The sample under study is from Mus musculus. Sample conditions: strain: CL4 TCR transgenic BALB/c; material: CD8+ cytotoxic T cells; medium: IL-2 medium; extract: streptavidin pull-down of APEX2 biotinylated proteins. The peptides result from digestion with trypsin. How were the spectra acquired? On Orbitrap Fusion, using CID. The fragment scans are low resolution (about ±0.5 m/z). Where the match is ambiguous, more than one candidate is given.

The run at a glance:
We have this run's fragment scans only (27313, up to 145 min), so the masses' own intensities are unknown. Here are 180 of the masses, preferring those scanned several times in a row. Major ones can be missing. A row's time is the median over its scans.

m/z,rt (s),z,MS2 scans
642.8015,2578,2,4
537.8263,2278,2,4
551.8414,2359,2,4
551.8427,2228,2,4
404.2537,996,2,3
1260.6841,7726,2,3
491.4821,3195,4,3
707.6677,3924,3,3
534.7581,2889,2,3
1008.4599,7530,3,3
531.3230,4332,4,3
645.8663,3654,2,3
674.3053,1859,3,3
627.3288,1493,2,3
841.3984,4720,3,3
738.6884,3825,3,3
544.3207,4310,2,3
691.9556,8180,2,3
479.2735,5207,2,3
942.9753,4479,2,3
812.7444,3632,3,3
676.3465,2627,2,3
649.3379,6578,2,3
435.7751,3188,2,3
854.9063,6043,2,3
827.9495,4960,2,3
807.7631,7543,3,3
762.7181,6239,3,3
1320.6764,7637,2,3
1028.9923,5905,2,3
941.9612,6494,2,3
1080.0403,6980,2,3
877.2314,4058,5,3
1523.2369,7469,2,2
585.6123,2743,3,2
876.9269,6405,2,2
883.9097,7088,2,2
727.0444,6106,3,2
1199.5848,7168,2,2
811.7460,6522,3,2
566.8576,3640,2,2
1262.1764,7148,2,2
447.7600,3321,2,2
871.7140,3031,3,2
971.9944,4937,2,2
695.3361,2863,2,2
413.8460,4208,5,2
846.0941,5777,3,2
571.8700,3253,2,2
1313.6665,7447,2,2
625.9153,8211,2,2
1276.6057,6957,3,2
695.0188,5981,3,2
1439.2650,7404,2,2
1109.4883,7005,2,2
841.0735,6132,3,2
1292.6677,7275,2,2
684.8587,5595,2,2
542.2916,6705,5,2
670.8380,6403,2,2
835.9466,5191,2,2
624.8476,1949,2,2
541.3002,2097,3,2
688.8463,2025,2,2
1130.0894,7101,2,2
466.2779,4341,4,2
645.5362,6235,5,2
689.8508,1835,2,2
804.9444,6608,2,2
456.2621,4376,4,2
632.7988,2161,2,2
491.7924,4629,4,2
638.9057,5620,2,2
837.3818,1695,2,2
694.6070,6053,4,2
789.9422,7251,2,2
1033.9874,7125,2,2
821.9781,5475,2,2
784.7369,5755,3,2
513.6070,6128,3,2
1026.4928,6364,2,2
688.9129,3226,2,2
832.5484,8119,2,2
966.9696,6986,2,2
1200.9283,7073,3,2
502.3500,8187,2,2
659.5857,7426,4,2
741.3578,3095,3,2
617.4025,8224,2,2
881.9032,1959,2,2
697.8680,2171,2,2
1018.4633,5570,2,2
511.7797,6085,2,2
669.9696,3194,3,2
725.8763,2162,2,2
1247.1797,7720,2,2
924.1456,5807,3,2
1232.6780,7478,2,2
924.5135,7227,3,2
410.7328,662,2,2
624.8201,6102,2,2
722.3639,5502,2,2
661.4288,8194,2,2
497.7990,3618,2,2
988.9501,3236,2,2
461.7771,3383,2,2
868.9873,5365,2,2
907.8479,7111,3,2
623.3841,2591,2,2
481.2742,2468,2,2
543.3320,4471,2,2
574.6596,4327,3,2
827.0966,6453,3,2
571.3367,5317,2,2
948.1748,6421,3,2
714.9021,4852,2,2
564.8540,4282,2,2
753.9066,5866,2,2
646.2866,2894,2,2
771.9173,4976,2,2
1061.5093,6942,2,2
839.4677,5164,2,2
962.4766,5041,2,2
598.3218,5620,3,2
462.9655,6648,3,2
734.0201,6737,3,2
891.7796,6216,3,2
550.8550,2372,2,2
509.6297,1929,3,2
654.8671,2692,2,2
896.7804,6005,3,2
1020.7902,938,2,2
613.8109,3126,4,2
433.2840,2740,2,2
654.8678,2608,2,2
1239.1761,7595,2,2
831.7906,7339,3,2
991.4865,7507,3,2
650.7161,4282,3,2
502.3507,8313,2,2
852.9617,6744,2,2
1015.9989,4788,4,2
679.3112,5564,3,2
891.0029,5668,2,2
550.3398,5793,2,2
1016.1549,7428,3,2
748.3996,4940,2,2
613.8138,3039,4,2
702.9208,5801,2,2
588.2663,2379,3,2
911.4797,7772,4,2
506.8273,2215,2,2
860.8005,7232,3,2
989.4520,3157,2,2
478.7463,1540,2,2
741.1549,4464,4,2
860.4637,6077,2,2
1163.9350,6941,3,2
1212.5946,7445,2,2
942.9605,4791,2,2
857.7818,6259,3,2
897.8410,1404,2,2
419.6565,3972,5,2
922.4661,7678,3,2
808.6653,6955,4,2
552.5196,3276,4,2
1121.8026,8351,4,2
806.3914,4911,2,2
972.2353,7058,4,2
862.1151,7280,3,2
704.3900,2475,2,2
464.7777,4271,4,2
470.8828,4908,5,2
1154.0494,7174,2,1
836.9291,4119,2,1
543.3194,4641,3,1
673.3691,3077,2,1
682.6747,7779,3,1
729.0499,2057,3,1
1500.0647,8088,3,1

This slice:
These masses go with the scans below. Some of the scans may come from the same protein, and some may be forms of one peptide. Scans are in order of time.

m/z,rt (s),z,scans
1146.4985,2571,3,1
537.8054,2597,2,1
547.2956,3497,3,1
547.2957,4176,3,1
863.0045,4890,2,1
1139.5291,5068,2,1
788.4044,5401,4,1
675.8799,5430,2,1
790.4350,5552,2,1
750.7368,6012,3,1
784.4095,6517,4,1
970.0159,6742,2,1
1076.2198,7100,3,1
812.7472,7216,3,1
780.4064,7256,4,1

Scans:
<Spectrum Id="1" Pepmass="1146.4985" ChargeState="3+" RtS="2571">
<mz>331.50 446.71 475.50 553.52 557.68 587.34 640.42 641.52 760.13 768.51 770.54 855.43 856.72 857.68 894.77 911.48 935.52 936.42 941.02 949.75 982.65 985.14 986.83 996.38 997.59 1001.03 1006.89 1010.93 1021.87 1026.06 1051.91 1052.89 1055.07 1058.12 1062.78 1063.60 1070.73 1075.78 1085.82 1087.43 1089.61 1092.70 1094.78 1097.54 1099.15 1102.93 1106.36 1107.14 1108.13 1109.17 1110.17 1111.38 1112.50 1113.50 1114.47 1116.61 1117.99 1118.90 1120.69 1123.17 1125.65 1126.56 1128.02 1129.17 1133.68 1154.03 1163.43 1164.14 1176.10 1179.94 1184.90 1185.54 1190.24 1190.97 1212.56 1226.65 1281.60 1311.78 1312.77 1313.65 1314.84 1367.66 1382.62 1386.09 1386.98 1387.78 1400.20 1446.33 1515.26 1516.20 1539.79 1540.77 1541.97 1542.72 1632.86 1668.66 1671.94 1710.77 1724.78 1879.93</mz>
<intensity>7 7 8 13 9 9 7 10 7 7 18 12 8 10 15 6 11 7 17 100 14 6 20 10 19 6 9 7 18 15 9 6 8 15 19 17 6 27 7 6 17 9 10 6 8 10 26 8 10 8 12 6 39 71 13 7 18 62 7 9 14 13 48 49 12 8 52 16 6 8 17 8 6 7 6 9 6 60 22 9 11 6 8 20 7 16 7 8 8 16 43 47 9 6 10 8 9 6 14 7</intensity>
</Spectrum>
Call: [+229.1629]-GGQGHGC[+57.0215]VSGGQPSGC[+57.0215]GQPESNPC[+57.0215]SQSYSQR picked at isotope +1
Confidence: 0.95
Protein: Filaggrin-2 (FLG2, Q5D862, Homo sapiens), a common contaminant
Marked peaks: 553.52: y_4; 640.42: y_5; 768.51: y_6; 855.43: y_7; 1112.50: y_9; 1226.65: y_10; 1539.79: y_13; 770.54: y_13++; 1724.78: y_15; 1184.90: y_22++; 1386.09: y_26++; 982.65: b_8; 1311.78: b_12; 949.75: b_18++; 1062.78: b_20++; 1106.36: b_21++; 1163.43: b_22++; 997.59: y_8-H2O; 1879.93: b_18-H2O; 1515.26: b_28-H2O++; 1312.77: b_12 isotope; 1540.77: y_13 isotope

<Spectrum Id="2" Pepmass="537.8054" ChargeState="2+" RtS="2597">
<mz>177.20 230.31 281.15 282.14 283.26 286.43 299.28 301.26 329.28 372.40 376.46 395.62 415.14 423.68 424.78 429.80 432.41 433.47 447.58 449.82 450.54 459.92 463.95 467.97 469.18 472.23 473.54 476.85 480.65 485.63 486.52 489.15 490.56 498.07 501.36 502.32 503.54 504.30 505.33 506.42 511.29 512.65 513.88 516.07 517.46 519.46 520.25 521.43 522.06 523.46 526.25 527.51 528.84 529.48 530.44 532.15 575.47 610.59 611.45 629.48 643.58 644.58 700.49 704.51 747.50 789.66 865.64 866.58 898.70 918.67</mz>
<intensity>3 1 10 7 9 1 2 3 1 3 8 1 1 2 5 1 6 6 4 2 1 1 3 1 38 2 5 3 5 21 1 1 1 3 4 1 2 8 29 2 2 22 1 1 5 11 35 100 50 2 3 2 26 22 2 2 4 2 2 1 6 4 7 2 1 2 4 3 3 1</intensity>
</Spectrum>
Call: no peptide assigned

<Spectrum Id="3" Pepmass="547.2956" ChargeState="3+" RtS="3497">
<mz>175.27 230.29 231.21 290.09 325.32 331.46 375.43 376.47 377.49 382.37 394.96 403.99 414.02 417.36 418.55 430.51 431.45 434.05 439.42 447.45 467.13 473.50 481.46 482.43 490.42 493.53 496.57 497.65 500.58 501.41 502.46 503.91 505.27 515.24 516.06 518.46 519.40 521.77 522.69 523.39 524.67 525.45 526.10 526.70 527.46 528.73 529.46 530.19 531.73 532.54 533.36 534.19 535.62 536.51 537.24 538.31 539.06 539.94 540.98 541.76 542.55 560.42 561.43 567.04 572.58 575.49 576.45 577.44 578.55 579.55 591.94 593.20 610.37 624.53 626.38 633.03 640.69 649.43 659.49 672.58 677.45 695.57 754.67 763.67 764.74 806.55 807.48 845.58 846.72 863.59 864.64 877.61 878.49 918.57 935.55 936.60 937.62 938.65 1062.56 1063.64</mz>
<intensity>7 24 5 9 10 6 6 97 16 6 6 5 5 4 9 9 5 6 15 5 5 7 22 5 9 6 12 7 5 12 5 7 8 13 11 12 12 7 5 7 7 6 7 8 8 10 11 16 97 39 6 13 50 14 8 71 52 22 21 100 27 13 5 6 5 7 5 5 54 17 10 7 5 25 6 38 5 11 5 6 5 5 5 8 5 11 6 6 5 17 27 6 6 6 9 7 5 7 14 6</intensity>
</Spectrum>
Call: [+229.1629]-M[+15.9949]WSLNNWSK[+229.1629]
Confidence: 0.90
Protein: U3 small nucleolar RNA-associated protein 25 homolog (Utp25, Q8BTT6)
Marked peaks: 376.47: y_1; 649.43: y_3; 325.32: y_3++; 539.06: y_7++; 633.03: b_8++; 430.51: b_5-H2O++ or y_5-H2O++; 439.42: y_5++ or b_5++; 377.49: y_1 isotope

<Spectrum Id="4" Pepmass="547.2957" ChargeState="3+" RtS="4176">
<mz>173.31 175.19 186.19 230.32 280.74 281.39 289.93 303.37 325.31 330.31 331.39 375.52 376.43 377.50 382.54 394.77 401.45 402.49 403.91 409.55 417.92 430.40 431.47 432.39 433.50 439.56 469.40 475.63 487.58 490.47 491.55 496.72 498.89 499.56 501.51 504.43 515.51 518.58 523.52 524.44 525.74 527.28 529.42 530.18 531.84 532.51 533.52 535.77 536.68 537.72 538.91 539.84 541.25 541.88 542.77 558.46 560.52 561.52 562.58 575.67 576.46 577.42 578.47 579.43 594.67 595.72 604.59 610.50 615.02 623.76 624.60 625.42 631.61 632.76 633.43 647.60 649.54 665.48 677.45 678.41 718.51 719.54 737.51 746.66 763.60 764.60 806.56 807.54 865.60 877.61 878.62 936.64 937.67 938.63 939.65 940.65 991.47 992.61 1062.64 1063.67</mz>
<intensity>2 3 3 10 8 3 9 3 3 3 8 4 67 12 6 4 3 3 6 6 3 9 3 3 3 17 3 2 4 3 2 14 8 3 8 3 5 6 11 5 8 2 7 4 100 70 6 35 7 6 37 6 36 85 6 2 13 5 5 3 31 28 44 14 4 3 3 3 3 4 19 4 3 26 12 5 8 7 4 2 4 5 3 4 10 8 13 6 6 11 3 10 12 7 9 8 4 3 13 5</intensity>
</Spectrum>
Call: [+229.1629]-M[+15.9949]WSLNNWSK[+229.1629]
Confidence: 0.80
Protein: U3 small nucleolar RNA-associated protein 25 homolog (Utp25, Q8BTT6), if the peptide is right
Marked peaks: 376.43: y_1; 649.54: y_3; 496.72: b_6++; 430.40: b_5-H2O++ or y_5-H2O++; 439.56: y_5++ or b_5++; 632.76: y_8++ or b_8++; 763.60: y_4 or b_4; 877.61: y_5 or b_5; 377.50: y_1 isotope

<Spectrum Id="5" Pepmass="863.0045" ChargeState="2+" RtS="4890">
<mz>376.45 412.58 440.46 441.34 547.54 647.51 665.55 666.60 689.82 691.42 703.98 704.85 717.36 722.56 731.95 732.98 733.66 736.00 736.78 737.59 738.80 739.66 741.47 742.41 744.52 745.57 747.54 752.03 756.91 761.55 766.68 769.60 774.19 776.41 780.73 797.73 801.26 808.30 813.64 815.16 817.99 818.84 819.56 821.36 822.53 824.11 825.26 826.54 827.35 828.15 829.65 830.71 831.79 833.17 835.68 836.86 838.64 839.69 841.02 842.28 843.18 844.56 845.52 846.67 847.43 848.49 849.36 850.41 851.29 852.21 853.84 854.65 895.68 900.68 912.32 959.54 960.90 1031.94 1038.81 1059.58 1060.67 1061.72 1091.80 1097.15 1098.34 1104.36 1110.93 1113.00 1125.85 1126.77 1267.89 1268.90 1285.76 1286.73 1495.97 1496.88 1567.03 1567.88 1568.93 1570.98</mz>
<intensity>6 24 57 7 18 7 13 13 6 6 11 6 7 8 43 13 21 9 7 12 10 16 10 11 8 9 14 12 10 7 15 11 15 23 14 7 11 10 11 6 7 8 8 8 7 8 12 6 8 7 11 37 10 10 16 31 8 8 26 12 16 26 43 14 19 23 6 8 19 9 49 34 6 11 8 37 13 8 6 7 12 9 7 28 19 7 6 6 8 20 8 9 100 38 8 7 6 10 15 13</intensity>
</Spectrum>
Call: [+229.1629]-PIPQTPESVGNK[+229.1629]
Confidence: 0.98
Protein: Nuclear pore complex protein Nup98-Nup96 (Nup98, Q6PFD9)
Marked peaks: 376.45: y_1; 547.54: y_3; 733.66: y_5; 959.54: y_7; 1060.67: y_8; 1285.76: y_10; 440.46: b_2; 665.55: b_4; 766.68: b_5; 844.56: y_6-H2O; 1267.89: y_10-H2O; 647.51: b_4-H2O; 412.58: a_2; 845.52: b_6-H2O or y_6-NH3; 853.84: precursor-H2O++; 441.34: b_2 isotope; 1286.73: y_10 isotope

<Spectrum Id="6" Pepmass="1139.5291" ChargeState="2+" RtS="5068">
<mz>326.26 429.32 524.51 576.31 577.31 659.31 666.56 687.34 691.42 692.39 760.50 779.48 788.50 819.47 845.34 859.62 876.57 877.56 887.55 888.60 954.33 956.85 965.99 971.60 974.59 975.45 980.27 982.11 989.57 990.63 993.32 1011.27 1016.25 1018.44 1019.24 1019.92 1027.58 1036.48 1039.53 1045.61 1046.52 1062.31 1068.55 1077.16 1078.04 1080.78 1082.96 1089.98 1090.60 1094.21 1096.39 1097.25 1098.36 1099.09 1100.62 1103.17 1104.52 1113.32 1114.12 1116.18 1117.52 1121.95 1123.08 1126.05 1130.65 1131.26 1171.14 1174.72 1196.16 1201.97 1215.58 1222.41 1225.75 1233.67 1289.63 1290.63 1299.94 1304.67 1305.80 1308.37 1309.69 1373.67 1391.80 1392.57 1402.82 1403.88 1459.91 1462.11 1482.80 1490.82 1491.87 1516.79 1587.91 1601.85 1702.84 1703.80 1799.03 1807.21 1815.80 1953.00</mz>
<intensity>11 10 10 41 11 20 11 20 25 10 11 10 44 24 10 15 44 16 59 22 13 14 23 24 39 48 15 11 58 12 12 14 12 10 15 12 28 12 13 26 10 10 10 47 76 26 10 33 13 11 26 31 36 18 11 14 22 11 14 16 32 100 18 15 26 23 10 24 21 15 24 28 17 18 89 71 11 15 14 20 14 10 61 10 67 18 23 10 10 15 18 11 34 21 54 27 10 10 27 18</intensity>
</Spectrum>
Call: [+229.1629]-AATGEEVSAEDLGGADLHC[+47.9847]R
Confidence: 0.85
Protein: Methylcrotonoyl-CoA carboxylase beta chain, mitochondrial (Mccc2, Q3ULD5)
Marked peaks: 326.26: y_2; 576.31: y_4; 691.42: y_5; 819.47: y_7; 876.57: y_8; 989.57: y_9; 1104.52: y_10; 1233.67: y_11; 1304.67: y_12; 1391.80: y_13; 1490.82: y_14; 659.31: b_5; 788.50: b_6; 887.55: b_7; 974.59: b_8; 1045.61: b_9; 1174.72: b_10; 1289.63: b_11; 1402.82: b_12; 1459.91: b_13; 1516.79: b_14; 1587.91: b_15; 1702.84: b_16; 1953.00: b_18; 1215.58: y_11-H2O; 1373.67: y_13-H2O; 1027.58: b_9-H2O; 760.50: a_6; 859.62: a_7; 1130.65: precursor-H2O++; 577.31: y_4 isotope; 692.39: y_5 isotope; 877.56: y_8 isotope; 888.60: b_7 isotope; 990.63: y_9 isotope; 1046.52: b_9 isotope; 1290.63: b_11 isotope; 1305.80: y_12 isotope; 1403.88: b_12 isotope; 1703.80: b_16 isotope

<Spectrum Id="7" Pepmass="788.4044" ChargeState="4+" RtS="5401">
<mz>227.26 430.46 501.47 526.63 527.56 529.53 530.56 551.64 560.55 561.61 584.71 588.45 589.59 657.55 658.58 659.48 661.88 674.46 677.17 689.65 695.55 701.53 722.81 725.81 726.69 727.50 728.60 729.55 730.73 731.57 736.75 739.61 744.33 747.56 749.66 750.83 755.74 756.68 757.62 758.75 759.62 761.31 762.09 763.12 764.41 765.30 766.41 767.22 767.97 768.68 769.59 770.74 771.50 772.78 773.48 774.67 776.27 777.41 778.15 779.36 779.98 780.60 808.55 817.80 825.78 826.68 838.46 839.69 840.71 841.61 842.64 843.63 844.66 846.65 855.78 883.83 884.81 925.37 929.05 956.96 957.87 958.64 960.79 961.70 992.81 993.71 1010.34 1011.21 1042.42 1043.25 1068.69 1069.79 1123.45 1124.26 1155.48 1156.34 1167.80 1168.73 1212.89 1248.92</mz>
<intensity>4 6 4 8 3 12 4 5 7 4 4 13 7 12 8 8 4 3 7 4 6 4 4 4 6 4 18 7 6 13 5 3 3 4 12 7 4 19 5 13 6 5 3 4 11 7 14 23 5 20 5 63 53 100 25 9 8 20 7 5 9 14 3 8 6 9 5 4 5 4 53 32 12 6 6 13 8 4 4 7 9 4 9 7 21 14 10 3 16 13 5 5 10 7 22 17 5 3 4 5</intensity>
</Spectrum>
Call: [+229.1629]-SLVQANPEVAM[+15.9949]DSIVHM[+15.9949]TQHISPTQR
Confidence: 0.99
Protein: Acetyl-CoA carboxylase 1 (Acaca, Q5SWU9)
Marked peaks: 588.45: y_5; 701.53: y_6; 838.46: y_7; 883.83: y_15++; 992.81: y_17++; 1042.42: y_18++; 1155.48: y_20++; 770.74: y_20+++; 430.46: b_2; 529.53: b_3; 657.55: b_4; 728.60: b_5; 842.64: b_6; 1068.69: b_8; 1167.80: b_9; 773.48: y_13-H2O++; 817.80: b_20+++ or y_14-NH3++; 530.56: b_3 isotope; 589.59: y_5 isotope; 729.55: b_5 isotope; 843.63: b_6 isotope; 1168.73: b_9 isotope

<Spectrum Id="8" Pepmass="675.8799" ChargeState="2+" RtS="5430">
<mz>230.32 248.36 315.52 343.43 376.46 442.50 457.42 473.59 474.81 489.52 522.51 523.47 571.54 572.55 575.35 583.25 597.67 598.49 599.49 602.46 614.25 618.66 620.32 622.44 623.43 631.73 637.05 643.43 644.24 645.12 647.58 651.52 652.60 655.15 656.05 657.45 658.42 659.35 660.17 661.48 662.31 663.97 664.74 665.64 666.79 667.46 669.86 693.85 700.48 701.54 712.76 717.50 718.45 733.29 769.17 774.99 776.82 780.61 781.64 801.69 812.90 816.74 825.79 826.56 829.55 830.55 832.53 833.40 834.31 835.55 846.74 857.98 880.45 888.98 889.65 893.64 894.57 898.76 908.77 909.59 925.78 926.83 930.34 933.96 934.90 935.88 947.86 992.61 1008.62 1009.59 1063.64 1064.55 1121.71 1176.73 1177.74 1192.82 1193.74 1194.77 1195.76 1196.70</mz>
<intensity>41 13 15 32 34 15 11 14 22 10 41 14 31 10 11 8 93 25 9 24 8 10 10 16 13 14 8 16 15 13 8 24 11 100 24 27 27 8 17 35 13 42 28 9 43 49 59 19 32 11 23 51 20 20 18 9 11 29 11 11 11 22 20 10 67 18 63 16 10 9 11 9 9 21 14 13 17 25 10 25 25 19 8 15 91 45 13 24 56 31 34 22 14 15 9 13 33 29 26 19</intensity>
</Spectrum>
Call: [+229.1629]-IVEEEYALR
Confidence: 0.99
Protein: GTPase, IMAP family member 7 (Gimap7, Q8R379)
Marked peaks: 522.51: y_4; 651.52: y_5; 780.61: y_6; 909.59: y_7; 1008.62: y_8; 343.43: b_1; 442.50: b_2; 571.54: b_3; 700.48: b_4; 829.55: b_5; 992.61: b_6; 1063.64: b_7; 1176.73: b_8; 666.79: precursor-H2O++; 523.47: y_4 isotope; 572.55: b_3 isotope; 652.60: y_5 isotope; 701.54: b_4 isotope; 781.64: y_6 isotope; 830.55: b_5 isotope; 1009.59: y_8 isotope; 1064.55: b_7 isotope; 1177.74: b_8 isotope

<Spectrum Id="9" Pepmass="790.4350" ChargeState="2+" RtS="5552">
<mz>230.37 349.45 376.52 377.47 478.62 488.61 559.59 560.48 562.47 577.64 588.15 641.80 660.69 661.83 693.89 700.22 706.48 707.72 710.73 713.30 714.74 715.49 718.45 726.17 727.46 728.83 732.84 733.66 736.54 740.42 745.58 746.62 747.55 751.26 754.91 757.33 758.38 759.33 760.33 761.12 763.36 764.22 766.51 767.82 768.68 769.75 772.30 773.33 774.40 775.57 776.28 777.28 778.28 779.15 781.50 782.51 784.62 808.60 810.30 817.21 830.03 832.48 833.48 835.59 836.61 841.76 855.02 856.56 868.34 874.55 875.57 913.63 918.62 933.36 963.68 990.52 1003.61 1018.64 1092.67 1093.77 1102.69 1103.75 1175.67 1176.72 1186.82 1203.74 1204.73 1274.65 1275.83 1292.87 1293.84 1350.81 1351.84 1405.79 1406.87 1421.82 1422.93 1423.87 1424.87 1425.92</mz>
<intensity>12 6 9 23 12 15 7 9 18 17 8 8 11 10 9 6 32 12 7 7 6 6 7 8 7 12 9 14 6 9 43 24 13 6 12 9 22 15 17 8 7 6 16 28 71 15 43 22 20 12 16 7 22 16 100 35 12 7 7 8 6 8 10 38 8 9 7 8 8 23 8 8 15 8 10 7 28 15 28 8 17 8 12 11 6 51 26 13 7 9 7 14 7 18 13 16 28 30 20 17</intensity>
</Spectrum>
Call: [+229.1629]-FTVEEQETVIR
Confidence: 0.99
Protein: GTPase, IMAP family member 7 (Gimap7, Q8R379)
Marked peaks: 745.58: y_6; 874.55: y_7; 1003.61: y_8; 1102.69: y_9; 1203.74: y_10; 377.47: b_1; 706.48: b_4; 835.59: b_5; 963.68: b_6; 1092.67: b_7; 1292.87: b_9; 1405.79: b_10; 727.46: y_6-H2O; 856.56: y_7-H2O; 1186.82: y_10-NH3; 559.59: b_3-H2O; 1175.67: b_8-H2O; 1274.65: b_9-H2O; 349.45: a_1; 781.50: precursor-H2O++; 746.62: y_6 isotope; 836.61: b_5 isotope; 875.57: y_7 isotope; 1093.77: b_7 isotope; 1103.75: y_9 isotope; 1176.72: b_8-H2O isotope; 1204.73: y_10 isotope; 1293.84: b_9 isotope; 1406.87: b_10 isotope

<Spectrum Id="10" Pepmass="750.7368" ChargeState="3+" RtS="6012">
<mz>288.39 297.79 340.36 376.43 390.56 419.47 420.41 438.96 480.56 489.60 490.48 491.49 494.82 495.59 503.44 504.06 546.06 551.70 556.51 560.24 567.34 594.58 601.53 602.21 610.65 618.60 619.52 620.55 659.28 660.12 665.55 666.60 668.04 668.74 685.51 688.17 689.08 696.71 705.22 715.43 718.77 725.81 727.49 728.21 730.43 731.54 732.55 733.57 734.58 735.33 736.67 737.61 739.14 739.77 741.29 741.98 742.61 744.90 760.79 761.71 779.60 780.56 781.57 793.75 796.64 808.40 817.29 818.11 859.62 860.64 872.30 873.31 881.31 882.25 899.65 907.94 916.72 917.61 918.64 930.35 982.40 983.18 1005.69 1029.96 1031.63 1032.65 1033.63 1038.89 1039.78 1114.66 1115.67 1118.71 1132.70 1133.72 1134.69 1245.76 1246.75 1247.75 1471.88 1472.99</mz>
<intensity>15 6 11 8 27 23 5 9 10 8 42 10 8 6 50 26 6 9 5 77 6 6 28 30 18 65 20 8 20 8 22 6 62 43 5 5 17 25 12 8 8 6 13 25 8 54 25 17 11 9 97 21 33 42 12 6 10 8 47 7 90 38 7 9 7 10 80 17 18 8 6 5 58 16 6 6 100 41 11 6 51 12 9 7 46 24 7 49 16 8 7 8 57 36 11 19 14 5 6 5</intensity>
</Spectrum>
Call: [+229.1629]-IHNANPELTDGQIQAMLR
Confidence: 0.99
Protein: Acetyl-CoA carboxylase 1 (Acaca, Q5SWU9)
Marked peaks: 288.39: y_2; 419.47: y_3; 490.48: y_4; 618.60: y_5; 731.54: y_6; 859.62: y_7; 1031.63: y_9; 1132.70: y_10; 1245.76: y_11; 1471.88: y_13; 736.67: y_13++; 793.75: y_14++; 480.56: b_2; 594.58: b_3; 297.79: b_3++; 665.55: b_4; 779.60: b_5; 390.56: b_5++; 438.96: b_6++; 1005.69: b_7; 503.44: b_7++; 1118.71: b_8; 560.24: b_8++; 610.65: b_9++; 668.04: b_10++; 696.71: b_11++; 760.79: b_12++; 817.29: b_13++; 881.31: b_14++; 982.40: b_16++; 1038.89: b_17++; 899.65: y_8-NH3; 727.49: y_13-H2O++; 872.30: b_14-H2O++; 601.53: b_9-H2O++ or y_5-NH3; 916.72: y_8 or b_15++; 744.90: precursor-H2O+++; 420.41: y_3 isotope; 491.49: y_4 isotope; 619.52: y_5 isotope; 666.60: b_4 isotope; 732.55: y_6 isotope; 780.56: b_5 isotope; 860.64: y_7 isotope; 1032.65: y_9 isotope; 1133.72: y_10 isotope; 1246.75: y_11 isotope; 1472.99: y_13 isotope

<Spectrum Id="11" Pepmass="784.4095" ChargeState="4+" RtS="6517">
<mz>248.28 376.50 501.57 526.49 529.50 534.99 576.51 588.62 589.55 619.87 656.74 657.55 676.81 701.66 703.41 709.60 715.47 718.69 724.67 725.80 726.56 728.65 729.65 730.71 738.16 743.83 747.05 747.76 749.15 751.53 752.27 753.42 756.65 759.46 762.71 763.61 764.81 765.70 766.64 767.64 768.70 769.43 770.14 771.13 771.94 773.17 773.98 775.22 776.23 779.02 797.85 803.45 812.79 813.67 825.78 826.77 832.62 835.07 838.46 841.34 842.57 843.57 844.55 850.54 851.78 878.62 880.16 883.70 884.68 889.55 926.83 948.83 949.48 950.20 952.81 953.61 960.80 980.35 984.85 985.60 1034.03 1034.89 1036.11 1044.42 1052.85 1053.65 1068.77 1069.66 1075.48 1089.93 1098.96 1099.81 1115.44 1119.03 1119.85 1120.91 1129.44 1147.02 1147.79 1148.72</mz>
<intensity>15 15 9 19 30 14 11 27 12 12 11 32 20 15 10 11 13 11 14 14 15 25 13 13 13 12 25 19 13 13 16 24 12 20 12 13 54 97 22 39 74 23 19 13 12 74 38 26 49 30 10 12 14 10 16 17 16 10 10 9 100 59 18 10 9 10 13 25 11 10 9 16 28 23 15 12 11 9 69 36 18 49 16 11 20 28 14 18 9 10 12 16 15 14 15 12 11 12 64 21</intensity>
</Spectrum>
Compared with scan 7, the neutral mass is about 15.98 Da lighter. Shared peaks include that scan's b_3, b_4, b_5, b_6, b_8 and y_6. Shifted by that mass, divided by the ion's charge: scan 7's y_17++ to 984.85.
Call: [+229.1629]-SLVQANPEVAMDSIVHM[+15.9949]TQHISPTQR
Confidence: 0.98
Protein: Acetyl-CoA carboxylase 1 (Acaca, Q5SWU9)
Marked peaks: 701.66: y_6; 984.85: y_17++; 529.50: b_3; 657.55: b_4; 728.65: b_5; 842.57: b_6; 1068.77: b_8; 1034.89: b_17++; 883.70: y_15++ or b_15-H2O++; 729.65: b_5 isotope; 843.57: b_6 isotope

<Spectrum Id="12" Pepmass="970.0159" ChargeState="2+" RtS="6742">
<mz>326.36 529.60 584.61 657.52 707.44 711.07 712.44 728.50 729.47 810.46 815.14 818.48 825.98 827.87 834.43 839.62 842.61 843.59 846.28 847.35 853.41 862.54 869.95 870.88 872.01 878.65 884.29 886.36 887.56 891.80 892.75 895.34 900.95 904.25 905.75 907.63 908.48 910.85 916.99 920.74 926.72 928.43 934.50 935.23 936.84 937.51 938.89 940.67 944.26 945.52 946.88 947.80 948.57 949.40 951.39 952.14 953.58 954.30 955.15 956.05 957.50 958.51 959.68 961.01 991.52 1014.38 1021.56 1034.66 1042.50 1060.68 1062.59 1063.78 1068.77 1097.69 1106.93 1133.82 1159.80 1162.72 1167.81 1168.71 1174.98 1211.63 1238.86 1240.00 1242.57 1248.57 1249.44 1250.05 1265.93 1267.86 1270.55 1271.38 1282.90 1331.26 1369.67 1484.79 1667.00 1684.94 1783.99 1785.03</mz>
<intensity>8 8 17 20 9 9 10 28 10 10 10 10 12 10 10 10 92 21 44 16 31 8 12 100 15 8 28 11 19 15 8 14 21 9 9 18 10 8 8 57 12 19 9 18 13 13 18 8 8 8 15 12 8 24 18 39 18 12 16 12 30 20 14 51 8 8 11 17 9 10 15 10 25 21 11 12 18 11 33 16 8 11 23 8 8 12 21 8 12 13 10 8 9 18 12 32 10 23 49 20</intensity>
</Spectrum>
Relative to scan 11, this peptide measures about 1195.59 Da lighter. Shared peaks include that scan's b_3, b_4, b_5, b_6 and b_8.
Call: [+229.1629]-SLVQANPEVAMDSIVH
Confidence: 0.99
Protein: Acetyl-CoA carboxylase 1 (Acaca, Q5SWU9)
Marked peaks: 1097.69: y_10; 1211.63: y_11; 1282.90: y_12; 529.60: b_3; 657.52: b_4; 728.50: b_5; 842.61: b_6; 1068.77: b_8; 1167.81: b_9; 1238.86: b_10; 1369.67: b_11; 1484.79: b_12; 1684.94: b_14; 1783.99: b_15; 1667.00: b_14-H2O; 961.01: precursor-H2O++; 729.47: b_5 isotope; 843.59: b_6 isotope; 1168.71: b_9 isotope; 1240.00: b_10 isotope; 1785.03: b_15 isotope

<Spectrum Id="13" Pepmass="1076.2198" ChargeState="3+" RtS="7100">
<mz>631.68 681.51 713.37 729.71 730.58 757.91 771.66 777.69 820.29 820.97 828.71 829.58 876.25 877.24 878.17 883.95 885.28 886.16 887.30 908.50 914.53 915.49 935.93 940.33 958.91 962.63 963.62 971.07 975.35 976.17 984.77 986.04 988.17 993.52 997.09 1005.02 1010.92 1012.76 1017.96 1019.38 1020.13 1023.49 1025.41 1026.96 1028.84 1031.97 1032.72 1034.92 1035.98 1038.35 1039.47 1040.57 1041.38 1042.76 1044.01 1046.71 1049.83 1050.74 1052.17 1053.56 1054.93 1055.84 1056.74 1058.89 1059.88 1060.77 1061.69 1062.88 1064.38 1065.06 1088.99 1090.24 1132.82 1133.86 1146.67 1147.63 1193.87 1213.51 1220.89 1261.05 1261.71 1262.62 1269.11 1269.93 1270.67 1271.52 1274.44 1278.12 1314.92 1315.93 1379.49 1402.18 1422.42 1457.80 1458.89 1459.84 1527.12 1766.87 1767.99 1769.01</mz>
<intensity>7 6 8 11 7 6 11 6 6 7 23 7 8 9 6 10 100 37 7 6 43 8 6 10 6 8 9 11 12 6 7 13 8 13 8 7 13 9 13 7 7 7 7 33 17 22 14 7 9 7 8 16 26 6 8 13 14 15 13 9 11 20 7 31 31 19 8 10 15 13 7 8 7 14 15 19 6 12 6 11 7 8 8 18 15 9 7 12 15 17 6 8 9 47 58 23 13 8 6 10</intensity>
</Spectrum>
Call: [+229.1629]-ADHQPLTEASYVNLPTIALC[+57.0215]N[+0.9840]TDSPLR
Confidence: 0.30
Not ruled out: [+229.1629]-ADHQPLTEASYVN[+0.9840]LPTIALC[+57.0215]NTDSPLR (0.10)
The fragments leave the site open.
Protein: Small ribosomal subunit protein uS2 (Rpsa, P14206), if the peptide is right
Marked peaks (first sequence): 963.62: y_8; 1147.63: y_10; 1458.89: y_13; 1017.96: y_18++; 1053.56: y_19++; 771.66: b_12++; 828.71: b_13++; 1769.01: b_14; 885.28: b_14++; 1040.57: b_17++; 1132.82: b_19++; 1527.12: b_26++; 1262.62: b_10-NH3; 1459.84: y_13 isotope

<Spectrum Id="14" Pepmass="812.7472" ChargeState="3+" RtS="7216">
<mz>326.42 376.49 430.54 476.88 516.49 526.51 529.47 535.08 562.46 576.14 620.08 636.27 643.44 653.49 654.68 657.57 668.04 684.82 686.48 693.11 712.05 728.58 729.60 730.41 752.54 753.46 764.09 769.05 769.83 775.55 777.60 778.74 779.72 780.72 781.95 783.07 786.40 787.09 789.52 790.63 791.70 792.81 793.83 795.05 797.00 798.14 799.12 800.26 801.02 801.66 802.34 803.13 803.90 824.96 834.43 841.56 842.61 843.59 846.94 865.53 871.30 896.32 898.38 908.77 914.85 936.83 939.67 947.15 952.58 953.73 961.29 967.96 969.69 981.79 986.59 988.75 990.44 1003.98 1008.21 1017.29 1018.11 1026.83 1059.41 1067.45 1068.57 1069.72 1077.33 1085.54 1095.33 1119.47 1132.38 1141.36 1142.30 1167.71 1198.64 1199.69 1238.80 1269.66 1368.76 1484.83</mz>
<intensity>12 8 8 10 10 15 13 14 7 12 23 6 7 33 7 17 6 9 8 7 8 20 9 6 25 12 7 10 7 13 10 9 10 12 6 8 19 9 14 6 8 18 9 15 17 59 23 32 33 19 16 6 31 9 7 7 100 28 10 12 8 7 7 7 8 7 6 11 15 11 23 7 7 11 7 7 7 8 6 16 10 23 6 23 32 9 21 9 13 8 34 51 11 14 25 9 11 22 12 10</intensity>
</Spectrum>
Relative to scan 12, the neutral mass is about 497.20 Da heavier. The peaks in common include scan 12's b_3, b_4, b_5, b_6, b_8, b_9, b_10 and b_12.
Call: [+229.1629]-SLVQANPEVAMDSIVHMTQH
Confidence: 0.99
Protein: Acetyl-CoA carboxylase 1 (Acaca, Q5SWU9)
Marked peaks: 516.49: y_4; 653.49: y_5; 752.54: y_6; 865.53: y_7; 952.58: y_8; 476.88: y_8++; 1067.45: y_9; 1198.64: y_10; 1269.66: y_11; 1368.76: y_12; 798.14: y_14++; 1003.98: y_18++; 430.54: b_2; 529.47: b_3; 657.57: b_4; 728.58: b_5; 842.61: b_6; 939.67: b_7; 1068.57: b_8; 1167.71: b_9; 1238.80: b_10; 620.08: b_10++; 1484.83: b_12; 786.40: b_13++; 961.29: b_16++; 1026.83: b_17++; 1077.33: b_18++; 1141.36: b_19++; 636.27: y_5-NH3; 777.60: b_13-H2O++; 1132.38: b_19-H2O++; 654.68: y_5 isotope; 729.60: b_5 isotope; 753.46: y_6 isotope; 843.59: b_6 isotope; 953.73: y_8 isotope; 1069.72: b_8 isotope; 1199.69: y_10 isotope

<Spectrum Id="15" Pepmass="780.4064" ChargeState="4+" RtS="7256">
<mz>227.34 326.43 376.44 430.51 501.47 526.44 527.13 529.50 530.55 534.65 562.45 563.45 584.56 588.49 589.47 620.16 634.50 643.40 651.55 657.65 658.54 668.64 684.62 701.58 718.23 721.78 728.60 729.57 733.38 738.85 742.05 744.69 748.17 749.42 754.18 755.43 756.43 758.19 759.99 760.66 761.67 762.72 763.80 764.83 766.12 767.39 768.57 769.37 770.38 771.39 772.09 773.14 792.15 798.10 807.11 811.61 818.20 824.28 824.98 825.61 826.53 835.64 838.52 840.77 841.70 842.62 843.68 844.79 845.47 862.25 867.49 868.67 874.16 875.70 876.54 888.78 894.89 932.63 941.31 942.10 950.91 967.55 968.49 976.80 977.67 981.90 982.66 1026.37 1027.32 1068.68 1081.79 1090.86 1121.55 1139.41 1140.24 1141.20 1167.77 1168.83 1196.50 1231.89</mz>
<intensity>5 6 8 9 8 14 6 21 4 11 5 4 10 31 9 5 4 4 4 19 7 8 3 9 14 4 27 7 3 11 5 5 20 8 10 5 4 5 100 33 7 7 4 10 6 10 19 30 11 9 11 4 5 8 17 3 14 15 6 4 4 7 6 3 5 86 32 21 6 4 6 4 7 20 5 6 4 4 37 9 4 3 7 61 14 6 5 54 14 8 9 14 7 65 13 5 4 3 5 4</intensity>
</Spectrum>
Relative to scan 11, the neutral mass is about 16.01 Da lighter. Recurring here: that scan's b_3, b_4, b_5, b_6, b_8 and y_6. Shifted by that mass, divided by the ion's charge: scan 11's y_17++ to 976.80.
Call: [+229.1629]-SLVQANPEVAMDSIVHMTQHISPTQR
Confidence: 0.99
Protein: Acetyl-CoA carboxylase 1 (Acaca, Q5SWU9)
Marked peaks: 588.49: y_5; 701.58: y_6; 838.52: y_7; 534.65: y_9++; 668.64: y_11++; 718.23: y_12++; 818.20: y_14++; 875.70: y_15++; 941.31: y_16++; 976.80: y_17++; 1026.37: y_18++; 1090.86: y_19++; 1139.41: y_20++; 759.99: y_20+++; 798.10: y_21+++; 1231.89: y_22++; 430.51: b_2; 529.50: b_3; 657.65: b_4; 728.60: b_5; 842.62: b_6; 1068.68: b_8; 1167.77: b_9; 807.11: b_20+++; 1081.79: y_19-H2O++; 825.61: b_6-NH3; 501.47: y_4 or a_3; 530.55: b_3 isotope; 589.47: y_5 isotope; 658.54: b_4 isotope; 729.57: b_5 isotope; 843.68: b_6 isotope; 1168.83: b_9 isotope

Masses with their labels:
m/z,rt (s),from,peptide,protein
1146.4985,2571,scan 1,[+229.1629]-GGQGHGC[+57.0215]VSGGQPSGC[+57.0215]GQPESNPC[+57.0215]SQSYSQR picked at isotope +1,"FLG2 of Homo sapiens, a contaminant"
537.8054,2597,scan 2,not assigned,-
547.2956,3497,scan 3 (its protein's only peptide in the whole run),[+229.1629]-M[+15.9949]WSLNNWSK[+229.1629],Utp25 (rests on one peptide)
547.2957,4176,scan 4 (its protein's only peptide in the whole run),[+229.1629]-M[+15.9949]WSLNNWSK[+229.1629] (uncertain),"Utp25, if the peptide is right (rests on one peptide)"
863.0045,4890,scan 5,[+229.1629]-PIPQTPESVGNK[+229.1629],Nup98
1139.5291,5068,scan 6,[+229.1629]-AATGEEVSAEDLGGADLHC[+47.9847]R,Mccc2
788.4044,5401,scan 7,[+229.1629]-SLVQANPEVAM[+15.9949]DSIVHM[+15.9949]TQHISPTQR,Acaca
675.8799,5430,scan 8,[+229.1629]-IVEEEYALR,Gimap7
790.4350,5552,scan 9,[+229.1629]-FTVEEQETVIR,Gimap7
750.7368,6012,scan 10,[+229.1629]-IHNANPELTDGQIQAMLR,Acaca
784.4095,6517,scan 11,[+229.1629]-SLVQANPEVAMDSIVHM[+15.9949]TQHISPTQR,Acaca
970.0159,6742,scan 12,[+229.1629]-SLVQANPEVAMDSIVH,Acaca
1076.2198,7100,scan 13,[+229.1629]-ADHQPLTEASYVNLPTIALC[+57.0215]N[+0.9840]TDSPLR (only a guess),"Rpsa, if the peptide is right"
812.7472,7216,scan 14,[+229.1629]-SLVQANPEVAMDSIVHMTQH,Acaca
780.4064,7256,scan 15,[+229.1629]-SLVQANPEVAMDSIVHMTQHISPTQR,Acaca

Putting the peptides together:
- Scans 7, 10, 11, 12, 14 and 15: 4 peptides of Acetyl-CoA carboxylase 1 (Acaca, Q5SWU9). These scans cover residues 2231-2248 and 2305-2330 of its 2345 residues.
- Scans 8 and 9: 2 peptides of GTPase, IMAP family member 7 (Gimap7, Q8R379). These scans cover residues 104-114 and 232-240 of its 293 residues.